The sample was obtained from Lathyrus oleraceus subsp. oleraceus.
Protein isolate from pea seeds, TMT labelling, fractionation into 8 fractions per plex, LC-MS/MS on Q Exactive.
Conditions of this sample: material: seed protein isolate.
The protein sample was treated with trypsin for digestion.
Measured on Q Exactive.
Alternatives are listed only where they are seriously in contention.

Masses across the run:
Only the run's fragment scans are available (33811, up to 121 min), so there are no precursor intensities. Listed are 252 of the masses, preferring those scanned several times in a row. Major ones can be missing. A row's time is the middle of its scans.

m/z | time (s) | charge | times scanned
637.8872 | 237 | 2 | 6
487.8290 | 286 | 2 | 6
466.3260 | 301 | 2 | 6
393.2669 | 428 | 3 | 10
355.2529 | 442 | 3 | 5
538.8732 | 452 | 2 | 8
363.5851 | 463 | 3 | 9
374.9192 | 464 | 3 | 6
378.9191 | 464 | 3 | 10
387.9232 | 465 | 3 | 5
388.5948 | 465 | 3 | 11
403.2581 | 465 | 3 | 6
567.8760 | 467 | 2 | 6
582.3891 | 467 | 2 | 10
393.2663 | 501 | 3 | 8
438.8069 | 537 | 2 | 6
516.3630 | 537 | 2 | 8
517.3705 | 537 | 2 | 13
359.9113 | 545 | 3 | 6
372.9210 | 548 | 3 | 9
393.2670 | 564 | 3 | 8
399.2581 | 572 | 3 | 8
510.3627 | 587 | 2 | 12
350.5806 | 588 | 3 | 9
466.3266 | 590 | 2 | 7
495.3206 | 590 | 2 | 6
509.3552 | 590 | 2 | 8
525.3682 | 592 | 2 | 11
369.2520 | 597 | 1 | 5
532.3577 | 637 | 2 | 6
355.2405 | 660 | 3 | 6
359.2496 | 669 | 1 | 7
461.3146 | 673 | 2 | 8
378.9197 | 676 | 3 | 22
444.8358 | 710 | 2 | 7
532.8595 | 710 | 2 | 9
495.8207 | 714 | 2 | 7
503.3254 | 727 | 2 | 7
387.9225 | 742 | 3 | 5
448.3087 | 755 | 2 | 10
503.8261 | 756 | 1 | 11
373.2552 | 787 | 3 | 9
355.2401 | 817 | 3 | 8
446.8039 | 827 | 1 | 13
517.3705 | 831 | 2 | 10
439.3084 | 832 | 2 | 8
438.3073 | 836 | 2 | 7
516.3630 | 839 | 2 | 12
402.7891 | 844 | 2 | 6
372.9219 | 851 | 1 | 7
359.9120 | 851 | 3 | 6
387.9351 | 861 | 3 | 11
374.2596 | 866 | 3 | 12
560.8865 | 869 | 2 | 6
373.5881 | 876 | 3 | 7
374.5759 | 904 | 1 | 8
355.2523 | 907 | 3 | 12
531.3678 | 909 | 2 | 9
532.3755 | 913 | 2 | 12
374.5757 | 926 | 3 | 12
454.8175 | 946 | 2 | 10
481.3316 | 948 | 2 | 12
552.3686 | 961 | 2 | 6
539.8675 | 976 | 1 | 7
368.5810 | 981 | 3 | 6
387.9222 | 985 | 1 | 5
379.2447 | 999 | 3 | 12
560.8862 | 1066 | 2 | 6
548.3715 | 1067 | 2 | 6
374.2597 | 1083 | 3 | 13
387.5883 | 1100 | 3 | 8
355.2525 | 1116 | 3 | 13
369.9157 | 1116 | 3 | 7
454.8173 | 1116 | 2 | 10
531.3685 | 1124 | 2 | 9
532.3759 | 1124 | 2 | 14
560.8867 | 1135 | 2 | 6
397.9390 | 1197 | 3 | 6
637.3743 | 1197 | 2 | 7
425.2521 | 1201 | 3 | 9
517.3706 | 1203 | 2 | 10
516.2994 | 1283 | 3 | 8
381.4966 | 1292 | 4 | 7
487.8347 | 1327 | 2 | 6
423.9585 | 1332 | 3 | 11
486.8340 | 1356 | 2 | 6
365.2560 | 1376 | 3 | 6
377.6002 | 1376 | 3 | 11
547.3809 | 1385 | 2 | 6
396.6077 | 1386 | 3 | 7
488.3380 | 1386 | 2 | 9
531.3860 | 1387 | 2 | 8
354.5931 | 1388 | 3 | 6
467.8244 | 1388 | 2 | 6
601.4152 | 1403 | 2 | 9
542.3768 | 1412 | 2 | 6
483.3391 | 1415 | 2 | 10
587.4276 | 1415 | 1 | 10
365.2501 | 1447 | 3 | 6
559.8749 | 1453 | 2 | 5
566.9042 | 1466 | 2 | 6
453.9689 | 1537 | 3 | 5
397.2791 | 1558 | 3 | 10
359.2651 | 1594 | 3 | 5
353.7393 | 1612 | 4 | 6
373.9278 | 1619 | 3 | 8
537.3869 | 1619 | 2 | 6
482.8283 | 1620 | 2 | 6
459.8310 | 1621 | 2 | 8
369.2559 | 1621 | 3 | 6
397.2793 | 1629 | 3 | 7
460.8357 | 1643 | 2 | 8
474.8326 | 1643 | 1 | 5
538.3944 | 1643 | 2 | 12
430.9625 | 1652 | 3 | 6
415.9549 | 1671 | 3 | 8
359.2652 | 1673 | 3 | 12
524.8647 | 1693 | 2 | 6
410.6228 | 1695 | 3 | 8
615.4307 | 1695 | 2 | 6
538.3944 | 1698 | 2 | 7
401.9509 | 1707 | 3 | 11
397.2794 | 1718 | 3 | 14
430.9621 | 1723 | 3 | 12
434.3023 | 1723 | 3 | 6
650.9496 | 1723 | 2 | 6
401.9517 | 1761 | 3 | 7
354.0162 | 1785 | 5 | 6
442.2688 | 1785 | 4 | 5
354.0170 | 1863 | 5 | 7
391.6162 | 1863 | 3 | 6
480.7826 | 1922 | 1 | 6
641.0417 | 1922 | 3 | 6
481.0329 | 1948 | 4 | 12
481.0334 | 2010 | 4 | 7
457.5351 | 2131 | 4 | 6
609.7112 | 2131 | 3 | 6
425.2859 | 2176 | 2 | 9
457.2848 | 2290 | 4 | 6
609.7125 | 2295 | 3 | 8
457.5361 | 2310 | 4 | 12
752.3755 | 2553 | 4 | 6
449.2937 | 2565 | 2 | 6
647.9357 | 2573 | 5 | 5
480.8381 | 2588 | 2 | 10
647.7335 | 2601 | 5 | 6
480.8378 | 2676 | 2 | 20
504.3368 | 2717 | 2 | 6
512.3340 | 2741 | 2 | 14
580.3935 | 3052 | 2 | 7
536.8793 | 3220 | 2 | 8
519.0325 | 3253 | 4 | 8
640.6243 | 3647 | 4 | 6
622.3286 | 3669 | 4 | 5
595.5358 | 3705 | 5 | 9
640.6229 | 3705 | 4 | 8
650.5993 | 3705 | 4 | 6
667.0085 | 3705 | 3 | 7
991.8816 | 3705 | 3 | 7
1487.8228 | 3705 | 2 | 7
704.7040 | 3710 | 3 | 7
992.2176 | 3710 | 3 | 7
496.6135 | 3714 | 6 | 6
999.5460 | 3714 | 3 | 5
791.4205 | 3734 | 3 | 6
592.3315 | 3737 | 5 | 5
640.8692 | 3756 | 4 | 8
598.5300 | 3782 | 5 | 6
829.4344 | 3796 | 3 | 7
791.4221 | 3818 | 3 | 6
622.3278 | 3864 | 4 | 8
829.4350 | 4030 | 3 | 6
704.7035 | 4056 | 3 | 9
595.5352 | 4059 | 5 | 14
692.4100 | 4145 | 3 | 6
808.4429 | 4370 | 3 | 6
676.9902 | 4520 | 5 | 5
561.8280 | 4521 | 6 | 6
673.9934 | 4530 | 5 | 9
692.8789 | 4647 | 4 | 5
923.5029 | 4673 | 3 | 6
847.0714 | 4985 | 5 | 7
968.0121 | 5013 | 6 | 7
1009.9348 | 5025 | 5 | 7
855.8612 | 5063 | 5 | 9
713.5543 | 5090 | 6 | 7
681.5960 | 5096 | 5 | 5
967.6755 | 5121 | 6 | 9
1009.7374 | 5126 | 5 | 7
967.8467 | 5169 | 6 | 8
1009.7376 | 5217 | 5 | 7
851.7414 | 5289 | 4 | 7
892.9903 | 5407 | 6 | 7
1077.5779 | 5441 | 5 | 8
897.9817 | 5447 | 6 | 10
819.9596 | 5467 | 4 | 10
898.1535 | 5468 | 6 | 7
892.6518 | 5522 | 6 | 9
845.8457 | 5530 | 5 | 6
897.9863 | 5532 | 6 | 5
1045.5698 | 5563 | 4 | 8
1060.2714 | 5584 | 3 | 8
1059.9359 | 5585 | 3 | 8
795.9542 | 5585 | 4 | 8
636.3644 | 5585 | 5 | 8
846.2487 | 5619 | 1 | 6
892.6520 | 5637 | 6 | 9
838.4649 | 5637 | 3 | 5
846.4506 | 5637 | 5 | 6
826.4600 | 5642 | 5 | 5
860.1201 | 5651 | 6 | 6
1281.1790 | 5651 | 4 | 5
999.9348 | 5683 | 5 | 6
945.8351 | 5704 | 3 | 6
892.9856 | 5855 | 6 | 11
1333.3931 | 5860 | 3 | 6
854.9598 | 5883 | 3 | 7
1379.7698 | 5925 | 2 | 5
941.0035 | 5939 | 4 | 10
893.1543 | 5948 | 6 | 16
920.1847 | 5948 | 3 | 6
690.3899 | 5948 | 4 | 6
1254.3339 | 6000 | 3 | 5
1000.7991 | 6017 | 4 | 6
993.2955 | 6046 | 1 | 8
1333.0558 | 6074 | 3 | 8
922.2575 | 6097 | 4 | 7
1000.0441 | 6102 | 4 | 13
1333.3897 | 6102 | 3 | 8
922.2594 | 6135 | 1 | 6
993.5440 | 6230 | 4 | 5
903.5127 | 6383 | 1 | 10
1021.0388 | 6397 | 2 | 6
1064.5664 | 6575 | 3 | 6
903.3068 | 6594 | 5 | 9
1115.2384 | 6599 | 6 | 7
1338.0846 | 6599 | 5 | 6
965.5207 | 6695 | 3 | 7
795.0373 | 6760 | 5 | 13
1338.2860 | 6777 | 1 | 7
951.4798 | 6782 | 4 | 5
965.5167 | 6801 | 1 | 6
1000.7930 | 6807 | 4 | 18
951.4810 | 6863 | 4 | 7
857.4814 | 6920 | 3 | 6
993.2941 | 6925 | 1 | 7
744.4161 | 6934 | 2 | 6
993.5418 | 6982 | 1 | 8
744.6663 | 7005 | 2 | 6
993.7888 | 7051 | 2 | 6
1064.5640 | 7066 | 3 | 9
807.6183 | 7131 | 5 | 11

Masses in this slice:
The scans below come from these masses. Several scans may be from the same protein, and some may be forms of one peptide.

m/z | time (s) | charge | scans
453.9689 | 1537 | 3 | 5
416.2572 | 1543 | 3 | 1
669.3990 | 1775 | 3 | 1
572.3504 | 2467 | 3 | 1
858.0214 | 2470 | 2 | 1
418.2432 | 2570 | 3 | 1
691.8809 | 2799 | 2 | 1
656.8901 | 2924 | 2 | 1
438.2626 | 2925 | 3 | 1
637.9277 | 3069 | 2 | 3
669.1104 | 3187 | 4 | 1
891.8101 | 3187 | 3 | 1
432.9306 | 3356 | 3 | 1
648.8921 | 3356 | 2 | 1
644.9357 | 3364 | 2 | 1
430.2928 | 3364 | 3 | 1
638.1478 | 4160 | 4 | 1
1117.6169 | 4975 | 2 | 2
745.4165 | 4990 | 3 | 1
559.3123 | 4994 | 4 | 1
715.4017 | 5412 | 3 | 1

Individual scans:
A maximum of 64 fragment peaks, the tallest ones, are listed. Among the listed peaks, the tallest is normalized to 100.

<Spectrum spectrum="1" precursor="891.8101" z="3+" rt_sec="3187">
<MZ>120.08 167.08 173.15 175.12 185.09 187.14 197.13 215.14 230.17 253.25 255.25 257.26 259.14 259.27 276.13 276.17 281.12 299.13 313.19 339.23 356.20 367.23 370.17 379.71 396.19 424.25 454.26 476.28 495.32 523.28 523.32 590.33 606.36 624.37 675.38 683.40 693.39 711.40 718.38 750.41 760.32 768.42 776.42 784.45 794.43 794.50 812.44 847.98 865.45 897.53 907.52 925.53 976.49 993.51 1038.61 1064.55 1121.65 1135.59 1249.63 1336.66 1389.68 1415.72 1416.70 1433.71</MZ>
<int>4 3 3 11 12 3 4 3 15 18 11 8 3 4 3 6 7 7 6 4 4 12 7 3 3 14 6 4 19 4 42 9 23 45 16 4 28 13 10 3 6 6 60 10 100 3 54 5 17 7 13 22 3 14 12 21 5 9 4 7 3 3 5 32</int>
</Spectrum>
What each peak is: 120.08 -> imm. F, 167.08 -> internal-PS-H2O, 175.12 -> y1, 185.09 -> internal-PS, 187.14 -> internal-TI-CO, 197.13 -> internal-TI-H2O, 215.14 -> internal-TI, 230.17 -> tag ion, 259.14 -> y2-NH3, 276.13 -> internal-QF, 276.17 -> y2, 281.12 -> internal-PSN-H2O, 299.13 -> internal-PSN, 339.23 -> a1, 356.20 -> b5²⁺, 367.23 -> b1, 370.17 -> internal-PSNA, 424.25 -> b2, 454.26 -> b7-H2O²⁺, 476.28 -> y4, 495.32 -> a3, 523.32 -> b3, 590.33 -> y5, 606.36 -> b4-H2O, 624.37 -> b4, 693.39 -> b5-H2O, 711.40 -> b5, 718.38 -> y6, 784.45 -> a6, 794.43 -> b6-H2O, 812.44 -> b6, 865.45 -> y7, 897.53 -> a7, 907.52 -> b7-H2O, 925.53 -> b7, 976.49 -> y8-NH3, 993.51 -> y8, 1038.61 -> b8, 1064.55 -> y9, 1121.65 -> b9-H2O, 1135.59 -> y10, 1249.63 -> y11, 1336.66 -> y12, 1433.71 -> y13
Possible sequences:
1. (+229.16)-HGVTSTILTTPSNAAQFQNSITR | very strong
Source protein: Glycosyltransferase (A0A1U9W136)

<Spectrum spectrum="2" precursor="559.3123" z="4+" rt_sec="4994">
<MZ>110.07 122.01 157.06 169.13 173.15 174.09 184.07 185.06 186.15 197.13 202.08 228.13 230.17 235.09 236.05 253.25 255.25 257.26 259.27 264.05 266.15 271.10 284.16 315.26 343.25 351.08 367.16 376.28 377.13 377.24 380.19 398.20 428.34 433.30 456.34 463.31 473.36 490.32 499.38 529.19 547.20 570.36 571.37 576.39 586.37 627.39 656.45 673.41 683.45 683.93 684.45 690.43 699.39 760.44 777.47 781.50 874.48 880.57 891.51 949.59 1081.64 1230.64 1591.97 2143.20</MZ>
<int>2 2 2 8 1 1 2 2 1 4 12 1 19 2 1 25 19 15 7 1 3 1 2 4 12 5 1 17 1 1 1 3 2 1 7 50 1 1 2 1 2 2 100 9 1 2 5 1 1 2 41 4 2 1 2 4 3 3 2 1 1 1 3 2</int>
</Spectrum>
What each peak is: 169.13 -> internal-PV-CO, 174.09 -> internal-SN-CO, 184.07 -> internal-SN-H2O, 197.13 -> internal-PV, 202.08 -> internal-SN, 228.13 -> internal-LN, 230.17 -> tag ion, 236.05 -> internal-NC[+45.9877]-CO, 264.05 -> internal-NC[+45.9877], 266.15 -> internal-PVS-H2O, 284.16 -> internal-PVS, 315.26 -> a1, 343.25 -> b1, 351.08 -> internal-SNC[+45.9877], 376.28 -> y1, 377.13 -> internal-NC[+45.9877]L, 398.20 -> internal-PVSN, 428.34 -> a2, 456.34 -> b2, 463.31 -> y2, 547.20 -> internal-PVSNC[+45.9877], 571.37 -> b3, 576.39 -> y3, 656.45 -> a4, 673.41 -> y4-NH3, 684.45 -> b4, 690.43 -> y4, 760.44 -> y5-NH3, 777.47 -> y5, 781.50 -> b5, 874.48 -> y6-NH3, 880.57 -> b6, 891.51 -> y6, 949.59 -> b7-H2O, 1081.64 -> b8, 1230.64 -> b9
Possible sequences:
1. [+229.1629]-LIDIPVSNC[+45.9877]LNSNISK[+229.1629] | strong
Source protein: Glucose-1-phosphate adenylyltransferase (KIW84_053106, A0A9D5AFT4)

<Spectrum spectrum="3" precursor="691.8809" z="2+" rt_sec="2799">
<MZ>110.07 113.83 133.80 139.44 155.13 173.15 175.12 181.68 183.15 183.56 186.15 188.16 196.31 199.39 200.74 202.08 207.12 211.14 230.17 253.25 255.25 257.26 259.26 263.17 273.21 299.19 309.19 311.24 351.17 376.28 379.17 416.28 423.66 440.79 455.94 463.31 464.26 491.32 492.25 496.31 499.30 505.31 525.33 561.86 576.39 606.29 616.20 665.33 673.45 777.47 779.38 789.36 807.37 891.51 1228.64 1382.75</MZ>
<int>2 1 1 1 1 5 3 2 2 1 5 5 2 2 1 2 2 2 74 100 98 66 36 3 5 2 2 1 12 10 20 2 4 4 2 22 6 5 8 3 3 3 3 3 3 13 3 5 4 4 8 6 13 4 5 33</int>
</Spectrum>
Relative to scan 2, the neutral mass is about 851.47 Da lighter. Recurring here: that scan's y1, y2, y3, y5 and y6. Shifted by that mass: that scan's b9 to 379.17 (b1 here).
What each peak is: 230.17 -> tag ion, 351.17 -> a1, 376.28 -> y1, 379.17 -> b1, 463.31 -> y2, 464.26 -> a2, 492.25 -> b2, 576.39 -> y3, 606.29 -> b3, 777.47 -> y5, 779.38 -> a5, 789.36 -> b5-H2O, 807.37 -> b5, 891.51 -> y6, 1382.75 -> p
Possible sequences:
1. [+229.1629]-C[+45.9877]LNSNISK[+229.1629] | strong
Source protein: Glucose-1-phosphate adenylyltransferase (KIW84_053106, A0A9D5AFT4)

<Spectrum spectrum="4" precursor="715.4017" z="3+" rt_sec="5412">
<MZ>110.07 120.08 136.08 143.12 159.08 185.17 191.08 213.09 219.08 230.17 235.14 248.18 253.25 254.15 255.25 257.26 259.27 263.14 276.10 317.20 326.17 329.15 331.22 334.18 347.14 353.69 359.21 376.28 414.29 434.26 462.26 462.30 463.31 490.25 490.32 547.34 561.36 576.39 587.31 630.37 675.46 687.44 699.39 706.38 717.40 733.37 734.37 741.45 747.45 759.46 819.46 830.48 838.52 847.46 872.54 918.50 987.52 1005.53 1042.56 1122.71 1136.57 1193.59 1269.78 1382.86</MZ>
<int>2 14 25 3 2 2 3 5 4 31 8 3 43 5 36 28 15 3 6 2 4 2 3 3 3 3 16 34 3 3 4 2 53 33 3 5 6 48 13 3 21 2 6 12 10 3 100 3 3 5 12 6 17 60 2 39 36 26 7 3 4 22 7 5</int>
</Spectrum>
What each peak is: 120.08 -> imm. F, 136.08 -> imm. Y, 159.08 -> internal-AS, 191.08 -> internal-SM-CO, 219.08 -> internal-SM, 230.17 -> tag ion, 235.14 -> internal-YV-CO, 263.14 -> internal-YV, 276.10 -> internal-SMG, 331.22 -> a1, 334.18 -> internal-GIY, 347.14 -> internal-ASMG, 359.21 -> b1, 376.28 -> y1, 462.26 -> a2, 463.31 -> y2, 490.25 -> b2, 576.39 -> y3, 587.31 -> b3, 675.46 -> y4, 706.38 -> a4, 734.37 -> b4, 819.46 -> y13-NH3²⁺, 838.52 -> y5, 847.46 -> b5, 918.50 -> b6, 987.52 -> b7-H2O, 1005.53 -> b7, 1136.57 -> b8, 1193.59 -> b9
Possible sequences:
1. (+229.16)-EMPFIASMGIYVISK(+229.16) | very strong
Source protein: a variant or close relative of Glucose-1-phosphate adenylyltransferase (KIW84_053106, A0A9D5AFT4)

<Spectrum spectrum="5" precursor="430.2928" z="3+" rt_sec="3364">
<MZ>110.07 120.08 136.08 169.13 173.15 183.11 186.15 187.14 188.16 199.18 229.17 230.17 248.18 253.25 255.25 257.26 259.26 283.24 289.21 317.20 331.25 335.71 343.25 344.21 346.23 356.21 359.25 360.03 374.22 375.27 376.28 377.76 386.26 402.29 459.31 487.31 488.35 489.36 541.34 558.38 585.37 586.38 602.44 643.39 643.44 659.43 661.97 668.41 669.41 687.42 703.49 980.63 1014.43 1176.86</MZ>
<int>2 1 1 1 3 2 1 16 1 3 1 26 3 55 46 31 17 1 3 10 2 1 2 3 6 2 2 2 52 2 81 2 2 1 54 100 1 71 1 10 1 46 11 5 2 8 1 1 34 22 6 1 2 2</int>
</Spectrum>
What each peak is: 230.17 -> tag ion, 289.21 -> a1, 317.20 -> b1, 346.23 -> a2, 356.21 -> b2-H2O, 359.25 -> y1-NH3, 374.22 -> b2, 376.28 -> y1, 459.31 -> a3, 487.31 -> b3, 489.36 -> y2, 558.38 -> a4, 586.38 -> b4, 602.44 -> y3, 659.43 -> a5, 669.41 -> b5-H2O, 687.42 -> b5, 703.49 -> y4
Possible sequences:
1. (+229.16)-SGIVTIIK(+229.16) | very strong
Source protein: a variant or close relative of Glucose-1-phosphate adenylyltransferase (KIW84_053106, A0A9D5AFT4)

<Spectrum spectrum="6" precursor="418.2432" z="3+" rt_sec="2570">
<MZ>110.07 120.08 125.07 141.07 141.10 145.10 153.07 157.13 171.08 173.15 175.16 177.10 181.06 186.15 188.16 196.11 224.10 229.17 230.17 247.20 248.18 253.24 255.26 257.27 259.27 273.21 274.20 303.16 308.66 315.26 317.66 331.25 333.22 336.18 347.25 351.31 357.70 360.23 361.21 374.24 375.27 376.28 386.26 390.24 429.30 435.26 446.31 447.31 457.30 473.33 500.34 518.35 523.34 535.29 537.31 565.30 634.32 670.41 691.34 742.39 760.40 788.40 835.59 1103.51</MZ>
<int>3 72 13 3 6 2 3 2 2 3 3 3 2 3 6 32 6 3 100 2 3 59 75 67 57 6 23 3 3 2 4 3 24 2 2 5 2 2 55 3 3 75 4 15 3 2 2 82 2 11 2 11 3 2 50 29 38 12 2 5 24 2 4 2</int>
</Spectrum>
What each peak is: no ion series assigned
Possible sequences: no peptide assigned

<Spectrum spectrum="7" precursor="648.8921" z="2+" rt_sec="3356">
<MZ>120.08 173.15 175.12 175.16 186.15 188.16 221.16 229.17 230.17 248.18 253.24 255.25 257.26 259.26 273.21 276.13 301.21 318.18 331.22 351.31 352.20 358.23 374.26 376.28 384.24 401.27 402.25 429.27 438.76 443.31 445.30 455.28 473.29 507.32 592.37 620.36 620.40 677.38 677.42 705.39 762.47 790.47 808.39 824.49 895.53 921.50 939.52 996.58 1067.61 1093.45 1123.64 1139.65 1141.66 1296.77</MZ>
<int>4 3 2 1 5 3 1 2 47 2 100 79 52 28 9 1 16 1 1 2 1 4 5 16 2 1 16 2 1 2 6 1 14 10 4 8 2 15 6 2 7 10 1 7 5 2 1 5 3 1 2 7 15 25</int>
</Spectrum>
What each peak is: 120.08 -> imm. F, 230.17 -> tag ion, 273.21 -> a1, 276.13 -> internal-AFG, 301.21 -> b1, 318.18 -> internal-FGL, 374.26 -> a2, 376.28 -> y1, 384.24 -> b2-H2O, 402.25 -> b2, 445.30 -> a3, 455.28 -> b3-H2O, 473.29 -> b3, 507.32 -> y2, 592.37 -> a4, 620.36 -> b4, 620.40 -> y3, 677.38 -> b5, 677.42 -> y4, 762.47 -> a6, 790.47 -> b6, 824.49 -> y5, 895.53 -> y6, 921.50 -> b7, 996.58 -> y7, 1296.77 -> p
Possible sequences:
1. (+229.16)-ATAFGLMK(+229.16) | very strong
Source protein: Glucose-1-phosphate adenylyltransferase (KIW84_053106, A0A9D5AFT4)

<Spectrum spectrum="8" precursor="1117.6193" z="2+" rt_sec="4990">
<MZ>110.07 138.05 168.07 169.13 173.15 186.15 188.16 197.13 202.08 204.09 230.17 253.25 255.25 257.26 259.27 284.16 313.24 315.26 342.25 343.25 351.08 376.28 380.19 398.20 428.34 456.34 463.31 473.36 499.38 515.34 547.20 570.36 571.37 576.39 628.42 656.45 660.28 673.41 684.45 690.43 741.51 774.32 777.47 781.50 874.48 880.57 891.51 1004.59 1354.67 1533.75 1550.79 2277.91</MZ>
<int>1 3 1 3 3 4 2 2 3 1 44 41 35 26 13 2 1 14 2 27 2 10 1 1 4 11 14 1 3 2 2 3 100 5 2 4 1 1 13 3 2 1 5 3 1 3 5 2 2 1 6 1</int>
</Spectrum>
The same neutral mass as scan 2, at another charge and at about the same time. The peaks in common include scan 2's b5, b6, y1, y2, y3, y4, y5 and y6.
What each peak is: 169.13 -> internal-PV-CO, 197.13 -> internal-PV, 202.08 -> internal-SN, 230.17 -> tag ion, 284.16 -> internal-PVS, 315.26 -> a1, 343.25 -> b1, 351.08 -> internal-SNC[+45.9877], 376.28 -> y1, 398.20 -> internal-PVSN, 428.34 -> a2, 456.34 -> b2, 463.31 -> y2, 547.20 -> internal-PVSNC[+45.9877], 571.37 -> b3, 576.39 -> y3, 656.45 -> a4, 660.28 -> internal-PVSNC[+45.9877]L, 673.41 -> y4-NH3, 684.45 -> b4, 690.43 -> y4, 777.47 -> y5, 781.50 -> b5, 874.48 -> y6-NH3, 880.57 -> b6, 891.51 -> y6, 1004.59 -> y7, 1354.67 -> y10, 1533.75 -> y12-NH3, 1550.79 -> y12
Possible sequences:
1. [+229.1629]-LIDIPVSNC[+45.9877]LNSNISK[+229.1629] | strong
Source protein: Glucose-1-phosphate adenylyltransferase (KIW84_053106, A0A9D5AFT4)

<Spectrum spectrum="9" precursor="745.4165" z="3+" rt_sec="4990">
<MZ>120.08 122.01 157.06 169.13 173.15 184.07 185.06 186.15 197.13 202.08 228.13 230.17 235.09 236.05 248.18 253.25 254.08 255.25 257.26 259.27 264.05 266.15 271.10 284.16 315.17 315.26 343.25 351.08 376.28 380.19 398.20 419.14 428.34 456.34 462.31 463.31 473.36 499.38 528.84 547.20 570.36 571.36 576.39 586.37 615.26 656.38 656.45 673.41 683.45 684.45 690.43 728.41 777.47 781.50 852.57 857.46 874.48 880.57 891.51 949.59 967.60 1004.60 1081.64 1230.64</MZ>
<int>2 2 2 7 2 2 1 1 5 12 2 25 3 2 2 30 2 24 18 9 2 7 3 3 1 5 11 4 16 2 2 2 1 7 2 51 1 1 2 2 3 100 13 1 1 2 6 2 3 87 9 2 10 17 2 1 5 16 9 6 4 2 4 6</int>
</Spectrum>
The same neutral mass as scan 8, at another charge and at about the same time. The peaks in common include scan 8's b6, y1, y2, y3, y4, y5, y6 and y7.
What each peak is: 169.13 -> internal-PV-CO, 184.07 -> internal-SN-H2O, 197.13 -> internal-PV, 202.08 -> internal-SN, 228.13 -> internal-LN, 230.17 -> tag ion, 236.05 -> internal-NC[+45.9877]-CO, 264.05 -> internal-NC[+45.9877], 266.15 -> internal-PVS-H2O, 284.16 -> internal-PVS, 315.17 -> internal-LNS, 315.26 -> a1, 343.25 -> b1, 351.08 -> internal-SNC[+45.9877], 376.28 -> y1, 398.20 -> internal-PVSN, 428.34 -> a2, 456.34 -> b2, 463.31 -> y2, 547.20 -> internal-PVSNC[+45.9877], 571.36 -> b3, 576.39 -> y3, 656.45 -> a4, 673.41 -> y4-NH3, 684.45 -> b4, 690.43 -> y4, 777.47 -> y5, 781.50 -> b5, 852.57 -> a6, 874.48 -> y6-NH3, 880.57 -> b6, 891.51 -> y6, 949.59 -> b7-H2O, 967.60 -> b7, 1004.60 -> y7, 1081.64 -> b8, 1230.64 -> b9
Possible sequences:
1. [+229.1629]-LIDIPVSNC[+45.9877]LNSNISK[+229.1629] | strong
Source protein: Glucose-1-phosphate adenylyltransferase (KIW84_053106, A0A9D5AFT4)

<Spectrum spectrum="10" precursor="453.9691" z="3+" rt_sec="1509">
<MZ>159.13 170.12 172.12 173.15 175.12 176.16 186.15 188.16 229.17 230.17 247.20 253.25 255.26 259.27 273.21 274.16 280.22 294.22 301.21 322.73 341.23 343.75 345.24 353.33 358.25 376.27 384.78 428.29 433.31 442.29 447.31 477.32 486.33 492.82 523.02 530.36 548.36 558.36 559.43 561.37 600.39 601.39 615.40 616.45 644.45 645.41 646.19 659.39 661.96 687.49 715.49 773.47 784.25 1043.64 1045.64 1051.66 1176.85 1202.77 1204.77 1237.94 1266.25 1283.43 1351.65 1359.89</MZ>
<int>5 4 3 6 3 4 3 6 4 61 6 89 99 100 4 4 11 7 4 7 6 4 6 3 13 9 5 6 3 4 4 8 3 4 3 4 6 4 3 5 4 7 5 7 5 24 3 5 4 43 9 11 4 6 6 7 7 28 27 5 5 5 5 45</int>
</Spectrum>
What each peak is: 230.17 -> tag ion, 294.22 -> b1²⁺, 322.73 -> b2²⁺, 358.25 -> b3²⁺, 376.27 -> y1, 442.29 -> b5²⁺, 477.32 -> y2, 492.82 -> b6²⁺, 548.36 -> y3, 559.43 -> a1, 616.45 -> a2, 644.45 -> b2, 645.41 -> y4, 687.49 -> a3, 715.49 -> b3, 773.47 -> y6, 1359.89 -> p
Possible sequences:
1. (+229.16)-K(+229.16)GAPATK(+229.16) | very strong
Source protein: HMG1/2-like protein (KIW84_050301, A0A9D4WJJ4)

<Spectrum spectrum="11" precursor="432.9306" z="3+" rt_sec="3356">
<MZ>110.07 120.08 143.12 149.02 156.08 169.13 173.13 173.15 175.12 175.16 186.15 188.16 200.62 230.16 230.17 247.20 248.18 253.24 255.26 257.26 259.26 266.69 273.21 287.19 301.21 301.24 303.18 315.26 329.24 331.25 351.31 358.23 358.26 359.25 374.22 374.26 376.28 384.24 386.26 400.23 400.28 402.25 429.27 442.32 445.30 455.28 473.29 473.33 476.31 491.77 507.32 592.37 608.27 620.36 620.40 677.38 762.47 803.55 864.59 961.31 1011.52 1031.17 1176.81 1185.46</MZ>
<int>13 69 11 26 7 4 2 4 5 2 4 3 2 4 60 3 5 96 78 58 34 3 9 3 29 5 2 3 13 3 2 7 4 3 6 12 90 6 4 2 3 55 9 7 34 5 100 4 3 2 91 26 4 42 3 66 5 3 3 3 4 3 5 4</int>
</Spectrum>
Same neutral mass as scan 7, at another charge and at about the same time. Recurring here: scan 7's b1, b2, b3, b4, b5, y1, y2 and y3.
What each peak is: 120.08 -> imm. F, 230.17 -> tag ion, 273.21 -> a1, 301.21 -> b1, 358.26 -> y1-H2O, 359.25 -> y1-NH3, 374.26 -> a2, 376.28 -> y1, 384.24 -> b2-H2O, 402.25 -> b2, 445.30 -> a3, 455.28 -> b3-H2O, 473.29 -> b3, 507.32 -> y2, 592.37 -> a4, 620.36 -> b4, 620.40 -> y3, 677.38 -> b5
Possible sequences:
1. (+229.16)-ATAFGLMK(+229.16) | very strong
Source protein: Glucose-1-phosphate adenylyltransferase (KIW84_053106, A0A9D5AFT4)

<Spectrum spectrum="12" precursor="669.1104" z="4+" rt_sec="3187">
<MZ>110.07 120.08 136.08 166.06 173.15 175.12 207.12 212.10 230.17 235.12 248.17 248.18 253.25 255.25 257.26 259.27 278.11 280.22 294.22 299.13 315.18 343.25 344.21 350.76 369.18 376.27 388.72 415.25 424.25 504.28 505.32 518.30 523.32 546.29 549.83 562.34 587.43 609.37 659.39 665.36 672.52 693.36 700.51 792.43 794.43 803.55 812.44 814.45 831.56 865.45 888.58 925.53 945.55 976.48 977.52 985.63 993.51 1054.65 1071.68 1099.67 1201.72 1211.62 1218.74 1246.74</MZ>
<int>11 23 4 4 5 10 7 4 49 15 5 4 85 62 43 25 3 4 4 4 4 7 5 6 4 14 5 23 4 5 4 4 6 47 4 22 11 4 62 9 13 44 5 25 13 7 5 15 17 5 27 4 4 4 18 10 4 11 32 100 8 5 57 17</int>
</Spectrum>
The same neutral mass as scan 1, at another charge and at about the same time. Recurring here: that scan's b2, b3, b6, b7, y1, y7 and y8.
What each peak is: 110.07 -> imm. H, 120.08 -> imm. F, 175.12 -> y1, 230.17 -> tag ion, 424.25 -> b2, 523.32 -> b3, 794.43 -> b6-H2O, 812.44 -> b6, 865.45 -> y7, 925.53 -> b7, 976.48 -> y8-NH3, 993.51 -> y8
Possible sequences:
1. (+229.16)-HGVTSTILTTPSNAAQFQNSITR | strong
Source protein: Glycosyltransferase (A0A1U9W136)

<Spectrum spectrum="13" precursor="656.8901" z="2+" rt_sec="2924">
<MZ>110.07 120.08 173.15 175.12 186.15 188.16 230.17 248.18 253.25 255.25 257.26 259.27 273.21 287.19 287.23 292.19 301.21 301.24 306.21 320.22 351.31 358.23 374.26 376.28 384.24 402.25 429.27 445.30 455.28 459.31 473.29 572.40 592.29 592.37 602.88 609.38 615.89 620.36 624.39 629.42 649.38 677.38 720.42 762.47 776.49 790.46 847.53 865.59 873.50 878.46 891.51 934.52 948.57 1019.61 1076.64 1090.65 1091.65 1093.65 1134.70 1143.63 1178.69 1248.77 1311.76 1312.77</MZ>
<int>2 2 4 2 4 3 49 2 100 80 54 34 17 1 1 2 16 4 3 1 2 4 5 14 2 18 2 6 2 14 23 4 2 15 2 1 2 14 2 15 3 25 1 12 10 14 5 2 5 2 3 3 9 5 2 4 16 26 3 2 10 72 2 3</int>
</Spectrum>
Against scan 11, the neutral mass is about 16.00 Da heavier. Shared peaks include scan 11's b1, b2, b3, b4, b5 and y1.
What each peak is: 120.08 -> imm. F, 230.17 -> tag ion, 273.21 -> a1, 301.21 -> b1, 374.26 -> a2, 376.28 -> y1, 384.24 -> b2-H2O, 402.25 -> b2, 445.30 -> a3, 455.28 -> b3-H2O, 459.31 -> y2-CH4SO, 473.29 -> b3, 572.40 -> y3-CH4SO, 592.37 -> a4, 620.36 -> b4, 629.42 -> y4-CH4SO, 677.38 -> b5, 762.47 -> a6, 776.49 -> y5-CH4SO, 790.46 -> b6, 847.53 -> y6-CH4SO, 873.50 -> b7-CH4SO, 948.57 -> y7-CH4SO, 1312.77 -> p
Possible sequences:
1. (+229.16)-ATAFGLM(+15.99)K(+229.16) | very strong
Source protein: Glucose-1-phosphate adenylyltransferase (KIW84_053106, A0A9D5AFT4)

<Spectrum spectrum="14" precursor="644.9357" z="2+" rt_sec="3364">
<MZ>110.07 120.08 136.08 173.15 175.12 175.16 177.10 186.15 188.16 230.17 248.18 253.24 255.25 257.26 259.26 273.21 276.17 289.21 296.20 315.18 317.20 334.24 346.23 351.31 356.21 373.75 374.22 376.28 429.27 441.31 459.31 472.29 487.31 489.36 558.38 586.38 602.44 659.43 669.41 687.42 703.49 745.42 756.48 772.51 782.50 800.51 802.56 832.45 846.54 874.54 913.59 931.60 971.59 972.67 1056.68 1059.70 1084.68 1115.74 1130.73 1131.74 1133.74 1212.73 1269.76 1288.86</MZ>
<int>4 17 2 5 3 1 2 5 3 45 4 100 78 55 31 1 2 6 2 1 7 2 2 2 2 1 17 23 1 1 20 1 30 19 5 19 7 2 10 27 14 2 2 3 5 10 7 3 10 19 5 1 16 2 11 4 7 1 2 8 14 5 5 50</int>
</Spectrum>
Same neutral mass as scan 5, at another charge and at about the same time. Recurring here: that scan's b2, b3, b4, b5, y1, y2, y3 and y4.
What each peak is: 230.17 -> tag ion, 289.21 -> a1, 317.20 -> b1, 346.23 -> a2, 356.21 -> b2-H2O, 374.22 -> b2, 376.28 -> y1, 459.31 -> a3, 487.31 -> b3, 489.36 -> y2, 558.38 -> a4, 586.38 -> b4, 602.44 -> y3, 659.43 -> a5, 669.41 -> b5-H2O, 687.42 -> b5, 703.49 -> y4, 772.51 -> a6, 782.50 -> b6-H2O, 800.51 -> b6, 802.56 -> y5, 913.59 -> b7, 972.67 -> y7, 1288.86 -> p
Possible sequences:
1. (+229.16)-SGIVTIIK(+229.16) | very strong
Source protein: a variant or close relative of Glucose-1-phosphate adenylyltransferase (KIW84_053106, A0A9D5AFT4)

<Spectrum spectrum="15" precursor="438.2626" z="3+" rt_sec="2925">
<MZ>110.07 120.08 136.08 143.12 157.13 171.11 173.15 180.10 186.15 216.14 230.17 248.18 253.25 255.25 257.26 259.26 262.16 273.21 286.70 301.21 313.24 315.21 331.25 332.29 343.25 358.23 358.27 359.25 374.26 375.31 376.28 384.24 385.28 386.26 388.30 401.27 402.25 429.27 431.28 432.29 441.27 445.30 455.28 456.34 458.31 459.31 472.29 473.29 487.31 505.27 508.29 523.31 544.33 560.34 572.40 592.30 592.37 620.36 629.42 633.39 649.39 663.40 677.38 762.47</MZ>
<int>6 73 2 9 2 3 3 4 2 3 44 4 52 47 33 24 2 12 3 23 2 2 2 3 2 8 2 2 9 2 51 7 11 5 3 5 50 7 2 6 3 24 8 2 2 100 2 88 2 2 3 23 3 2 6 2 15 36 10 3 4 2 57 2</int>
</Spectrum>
Same neutral mass as scan 13, in a different charge state and at about the same time. The peaks in common include scan 13's b1, b2, b3, b4, b5 and y1.
What each peak is: 120.08 -> imm. F, 143.12 -> internal-GL-CO, 171.11 -> internal-GL, 230.17 -> tag ion, 262.16 -> y2²⁺, 273.21 -> a1, 301.21 -> b1, 358.27 -> y1-H2O, 359.25 -> y1-NH3, 374.26 -> a2, 376.28 -> y1, 384.24 -> b2-H2O, 402.25 -> b2, 445.30 -> a3, 455.28 -> b3-H2O, 459.31 -> y2-CH4SO, 473.29 -> b3, 523.31 -> y2, 572.40 -> y3-CH4SO, 592.37 -> a4, 620.36 -> b4, 629.42 -> y4-CH4SO, 649.39 -> a5, 677.38 -> b5
Possible sequences:
1. (+229.16)-ATAFGLM(+15.99)K(+229.16) | very strong
Source protein: Glucose-1-phosphate adenylyltransferase (KIW84_053106, A0A9D5AFT4)

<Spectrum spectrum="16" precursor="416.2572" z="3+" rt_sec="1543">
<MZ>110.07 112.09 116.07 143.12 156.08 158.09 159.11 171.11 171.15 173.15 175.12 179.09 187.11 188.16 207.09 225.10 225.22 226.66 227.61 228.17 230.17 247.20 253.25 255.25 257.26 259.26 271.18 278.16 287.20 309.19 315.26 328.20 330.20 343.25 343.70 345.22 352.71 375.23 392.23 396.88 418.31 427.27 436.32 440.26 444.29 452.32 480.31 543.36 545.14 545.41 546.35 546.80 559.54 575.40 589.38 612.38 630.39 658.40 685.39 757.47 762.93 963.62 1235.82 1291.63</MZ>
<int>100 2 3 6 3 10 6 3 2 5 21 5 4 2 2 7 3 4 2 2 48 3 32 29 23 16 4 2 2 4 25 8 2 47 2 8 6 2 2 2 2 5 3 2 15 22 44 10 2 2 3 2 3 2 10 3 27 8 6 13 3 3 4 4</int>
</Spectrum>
What each peak is: 110.07 -> imm. H, 112.09 -> imm. R-NH3, 143.12 -> internal-GL-CO, 158.09 -> y1-NH3, 159.11 -> internal-SV-CO, 171.11 -> internal-GL, 175.12 -> y1, 187.11 -> internal-SV, 207.09 -> internal-HS-H2O, 225.10 -> internal-HS, 230.17 -> tag ion, 271.18 -> y2-NH3, 309.19 -> b3²⁺, 315.26 -> a1, 328.20 -> y3-NH3, 343.25 -> b1, 343.70 -> b4-H2O²⁺, 345.22 -> y3, 352.71 -> b4²⁺, 375.23 -> y7-H2O²⁺, 427.27 -> y4-NH3, 444.29 -> y4, 452.32 -> a2, 480.31 -> b2, 543.36 -> y5, 589.38 -> a3, 612.38 -> y6-H2O, 630.39 -> y6
Possible sequences:
1. (+229.16)-IHHSVVGLR | very strong
Source protein: Glucose-1-phosphate adenylyltransferase (KIW84_053106, A0A9D5AFT4)

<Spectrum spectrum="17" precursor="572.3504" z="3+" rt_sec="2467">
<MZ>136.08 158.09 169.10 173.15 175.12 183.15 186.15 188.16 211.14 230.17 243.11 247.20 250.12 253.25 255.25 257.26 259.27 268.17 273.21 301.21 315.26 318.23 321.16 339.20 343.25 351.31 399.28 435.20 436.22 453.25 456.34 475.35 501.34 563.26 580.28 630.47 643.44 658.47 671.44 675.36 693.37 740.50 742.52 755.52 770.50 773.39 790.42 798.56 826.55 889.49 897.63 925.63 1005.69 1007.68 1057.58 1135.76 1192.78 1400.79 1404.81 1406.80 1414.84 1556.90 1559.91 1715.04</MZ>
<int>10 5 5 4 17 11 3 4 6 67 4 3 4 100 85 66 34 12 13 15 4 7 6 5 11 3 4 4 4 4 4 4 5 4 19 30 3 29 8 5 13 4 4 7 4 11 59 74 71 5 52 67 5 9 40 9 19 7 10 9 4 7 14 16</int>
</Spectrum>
What each peak is: 136.08 -> imm. Y, 158.09 -> y1-NH3, 175.12 -> y1, 230.17 -> tag ion, 243.11 -> internal-GAN, 268.17 -> internal-PAV, 273.21 -> a1, 301.21 -> b1, 321.16 -> y2-NH3, 339.20 -> internal-PLGA, 435.20 -> y3-NH3, 453.25 -> internal-PLGAN, 563.26 -> y5-NH3, 580.28 -> y5, 630.47 -> a2, 658.47 -> b2, 693.37 -> y6, 755.52 -> b3, 773.39 -> y7-NH3, 790.42 -> y7, 798.56 -> a4, 826.55 -> b4, 889.49 -> y8, 897.63 -> a5, 925.63 -> b5, 1057.58 -> y10, 1135.76 -> b7, 1192.78 -> b8, 1414.84 -> y11, 1715.04 -> p
Possible sequences:
1. (+229.16)-AK(+229.16)PAVPLGANYR | very strong
Source protein: Glucose-1-phosphate adenylyltransferase (KIW84_053106, A0A9D5AFT4)

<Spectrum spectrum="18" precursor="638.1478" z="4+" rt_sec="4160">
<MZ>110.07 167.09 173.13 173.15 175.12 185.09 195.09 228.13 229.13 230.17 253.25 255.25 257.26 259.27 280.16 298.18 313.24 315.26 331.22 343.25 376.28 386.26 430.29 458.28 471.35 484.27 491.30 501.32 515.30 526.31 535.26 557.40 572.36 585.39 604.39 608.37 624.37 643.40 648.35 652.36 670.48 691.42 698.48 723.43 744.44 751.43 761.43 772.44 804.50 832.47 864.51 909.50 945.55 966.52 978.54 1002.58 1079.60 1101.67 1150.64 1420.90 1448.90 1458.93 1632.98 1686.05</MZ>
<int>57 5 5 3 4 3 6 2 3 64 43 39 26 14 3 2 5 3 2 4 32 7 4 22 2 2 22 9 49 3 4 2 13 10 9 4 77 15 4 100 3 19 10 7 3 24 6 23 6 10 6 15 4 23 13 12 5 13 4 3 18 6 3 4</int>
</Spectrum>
What each peak is: 110.07 -> imm. H, 185.09 -> internal-PS, 195.09 -> internal-GH, 228.13 -> internal-LN, 230.17 -> tag ion, 280.16 -> internal-PSL-H2O, 298.18 -> internal-PSL, 315.26 -> a1, 343.25 -> b1, 376.28 -> y1, 430.29 -> a2, 458.28 -> b2, 471.35 -> internal-LK(+229.16), 491.30 -> y2, 515.30 -> b3, 585.39 -> internal-NLK(+229.16), 604.39 -> y3, 624.37 -> a4, 652.36 -> b4, 691.42 -> y4, 698.48 -> internal-LNLK(+229.16), 723.43 -> a5, 751.43 -> b5, 804.50 -> y5, 864.51 -> b6, 1101.67 -> y8, 1420.90 -> a9, 1448.90 -> b9, 1458.93 -> y9, 1632.98 -> b11, 1686.05 -> y11
Possible sequences:
1. (+229.16)-IDGHVLNLK(+229.16)PSLLSIDK(+229.16) | very strong
Source protein: Peptidase A1 domain-containing protein (KIW84_014942, A0A9D5BPB2)

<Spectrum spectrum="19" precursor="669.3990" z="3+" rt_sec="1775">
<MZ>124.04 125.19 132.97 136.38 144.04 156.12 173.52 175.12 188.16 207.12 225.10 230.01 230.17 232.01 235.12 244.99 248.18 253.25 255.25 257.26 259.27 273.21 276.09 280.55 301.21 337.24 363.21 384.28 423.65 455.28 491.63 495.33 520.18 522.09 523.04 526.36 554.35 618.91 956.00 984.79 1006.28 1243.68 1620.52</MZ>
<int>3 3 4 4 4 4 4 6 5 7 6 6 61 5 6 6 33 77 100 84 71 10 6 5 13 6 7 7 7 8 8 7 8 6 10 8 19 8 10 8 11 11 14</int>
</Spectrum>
What each peak is: no ion series assigned
Possible sequences: unknown

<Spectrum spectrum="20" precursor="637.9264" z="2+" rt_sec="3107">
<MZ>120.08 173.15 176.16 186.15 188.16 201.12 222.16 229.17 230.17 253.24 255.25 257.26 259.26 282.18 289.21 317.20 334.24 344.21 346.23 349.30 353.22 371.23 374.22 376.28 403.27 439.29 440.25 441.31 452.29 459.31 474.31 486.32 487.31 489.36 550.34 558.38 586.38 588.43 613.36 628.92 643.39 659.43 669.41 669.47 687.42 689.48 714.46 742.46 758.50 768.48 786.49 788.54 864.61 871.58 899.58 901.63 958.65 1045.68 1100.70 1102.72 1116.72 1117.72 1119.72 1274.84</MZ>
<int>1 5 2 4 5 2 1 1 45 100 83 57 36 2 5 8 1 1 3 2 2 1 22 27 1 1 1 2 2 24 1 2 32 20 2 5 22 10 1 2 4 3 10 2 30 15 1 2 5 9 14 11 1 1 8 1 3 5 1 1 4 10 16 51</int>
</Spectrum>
What each peak is: 230.17 -> tag ion, 289.21 -> a1, 317.20 -> b1, 346.23 -> a2, 371.23 -> internal-GIVT, 374.22 -> b2, 376.28 -> y1, 459.31 -> a3, 487.31 -> b3, 489.36 -> y2, 558.38 -> a4, 586.38 -> b4, 588.43 -> y3, 628.92 -> p-H2O²⁺, 659.43 -> a5, 669.41 -> b5-H2O, 687.42 -> b5, 689.48 -> y4, 758.50 -> a6, 768.48 -> b6-H2O, 786.49 -> b6, 788.54 -> y5, 871.58 -> a7, 899.58 -> b7, 901.63 -> y6, 958.65 -> y7, 1274.84 -> p
Possible sequences:
1. (+229.16)-SGIVTVIK(+229.16) | very strong
Source protein: Glucose-1-phosphate adenylyltransferase (KIW84_053106, A0A9D5AFT4)

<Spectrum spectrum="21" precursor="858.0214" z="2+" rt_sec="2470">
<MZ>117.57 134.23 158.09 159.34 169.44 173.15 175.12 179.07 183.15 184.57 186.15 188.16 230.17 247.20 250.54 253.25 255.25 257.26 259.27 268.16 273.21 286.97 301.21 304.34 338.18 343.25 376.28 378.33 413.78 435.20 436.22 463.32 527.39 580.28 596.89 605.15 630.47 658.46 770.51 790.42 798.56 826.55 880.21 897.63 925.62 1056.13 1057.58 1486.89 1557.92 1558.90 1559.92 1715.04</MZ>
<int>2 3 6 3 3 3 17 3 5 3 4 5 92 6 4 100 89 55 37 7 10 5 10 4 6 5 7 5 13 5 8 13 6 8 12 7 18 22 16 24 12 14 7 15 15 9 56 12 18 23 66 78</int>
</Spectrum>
Same neutral mass as scan 17, in a different charge state and at about the same time. Recurring here: that scan's b1, b2, b4, b5, y1, y5, y7 and y10.
What each peak is: 158.09 -> y1-NH3, 175.12 -> y1, 230.17 -> tag ion, 268.16 -> internal-PAV, 273.21 -> a1, 301.21 -> b1, 338.18 -> y2, 435.20 -> y3-NH3, 580.28 -> y5, 596.89 -> b8²⁺, 630.47 -> a2, 658.46 -> b2, 790.42 -> y7, 798.56 -> a4, 826.55 -> b4, 897.63 -> a5, 925.62 -> b5, 1057.58 -> y10, 1715.04 -> p
Possible sequences:
1. (+229.16)-AK(+229.16)PAVPLGANYR | very strong
Source protein: Glucose-1-phosphate adenylyltransferase (KIW84_053106, A0A9D5AFT4)

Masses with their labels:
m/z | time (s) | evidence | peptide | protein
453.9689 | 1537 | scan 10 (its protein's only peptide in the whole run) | (+229.16)-K(+229.16)GAPATK(+229.16) | HMG1/2-like protein (A0A9D4WJJ4) (rests on one peptide)
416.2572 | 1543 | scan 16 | (+229.16)-IHHSVVGLR | Glucose-1-phosphate adenylyltransferase (A0A9D5AFT4)
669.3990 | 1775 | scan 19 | unassigned | -
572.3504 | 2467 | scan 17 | (+229.16)-AK(+229.16)PAVPLGANYR | Glucose-1-phosphate adenylyltransferase (A0A9D5AFT4)
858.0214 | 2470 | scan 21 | (+229.16)-AK(+229.16)PAVPLGANYR | Glucose-1-phosphate adenylyltransferase (A0A9D5AFT4)
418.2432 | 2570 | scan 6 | unassigned | -
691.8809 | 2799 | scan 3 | [+229.1629]-C[+45.9877]LNSNISK[+229.1629] | Glucose-1-phosphate adenylyltransferase (A0A9D5AFT4)
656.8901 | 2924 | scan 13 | (+229.16)-ATAFGLM(+15.99)K(+229.16) | Glucose-1-phosphate adenylyltransferase (A0A9D5AFT4)
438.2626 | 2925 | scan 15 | (+229.16)-ATAFGLM(+15.99)K(+229.16) | Glucose-1-phosphate adenylyltransferase (A0A9D5AFT4)
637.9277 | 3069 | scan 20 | (+229.16)-SGIVTVIK(+229.16) | Glucose-1-phosphate adenylyltransferase (A0A9D5AFT4)
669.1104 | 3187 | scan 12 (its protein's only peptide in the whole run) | (+229.16)-HGVTSTILTTPSNAAQFQNSITR | Glycosyltransferase (A0A1U9W136) (rests on one peptide)
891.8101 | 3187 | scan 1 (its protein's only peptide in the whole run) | (+229.16)-HGVTSTILTTPSNAAQFQNSITR | Glycosyltransferase (A0A1U9W136) (rests on one peptide)
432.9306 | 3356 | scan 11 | (+229.16)-ATAFGLMK(+229.16) | Glucose-1-phosphate adenylyltransferase (A0A9D5AFT4)
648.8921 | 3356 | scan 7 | (+229.16)-ATAFGLMK(+229.16) | Glucose-1-phosphate adenylyltransferase (A0A9D5AFT4)
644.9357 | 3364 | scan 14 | (+229.16)-SGIVTIIK(+229.16) | a variant or close relative of Glucose-1-phosphate adenylyltransferase (A0A9D5AFT4)
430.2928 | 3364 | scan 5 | (+229.16)-SGIVTIIK(+229.16) | a variant or close relative of Glucose-1-phosphate adenylyltransferase (A0A9D5AFT4)
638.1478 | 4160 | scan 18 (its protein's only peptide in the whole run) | (+229.16)-IDGHVLNLK(+229.16)PSLLSIDK(+229.16) | Peptidase A1 domain-containing protein (A0A9D5BPB2) (rests on one peptide)
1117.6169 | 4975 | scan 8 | [+229.1629]-LIDIPVSNC[+45.9877]LNSNISK[+229.1629] | Glucose-1-phosphate adenylyltransferase (A0A9D5AFT4)
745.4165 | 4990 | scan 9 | [+229.1629]-LIDIPVSNC[+45.9877]LNSNISK[+229.1629] | Glucose-1-phosphate adenylyltransferase (A0A9D5AFT4)
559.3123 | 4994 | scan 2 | [+229.1629]-LIDIPVSNC[+45.9877]LNSNISK[+229.1629] | Glucose-1-phosphate adenylyltransferase (A0A9D5AFT4)
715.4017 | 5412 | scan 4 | (+229.16)-EMPFIASMGIYVISK(+229.16) | a variant or close relative of Glucose-1-phosphate adenylyltransferase (A0A9D5AFT4)

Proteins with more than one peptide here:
- Scans 2, 3, 4, 5, 7, 8, 9, 11, 13, 14, 15, 16, 17, 20 and 21: 8 peptides of Glucose-1-phosphate adenylyltransferase (KIW84_053106, A0A9D5AFT4) or of its close relatives.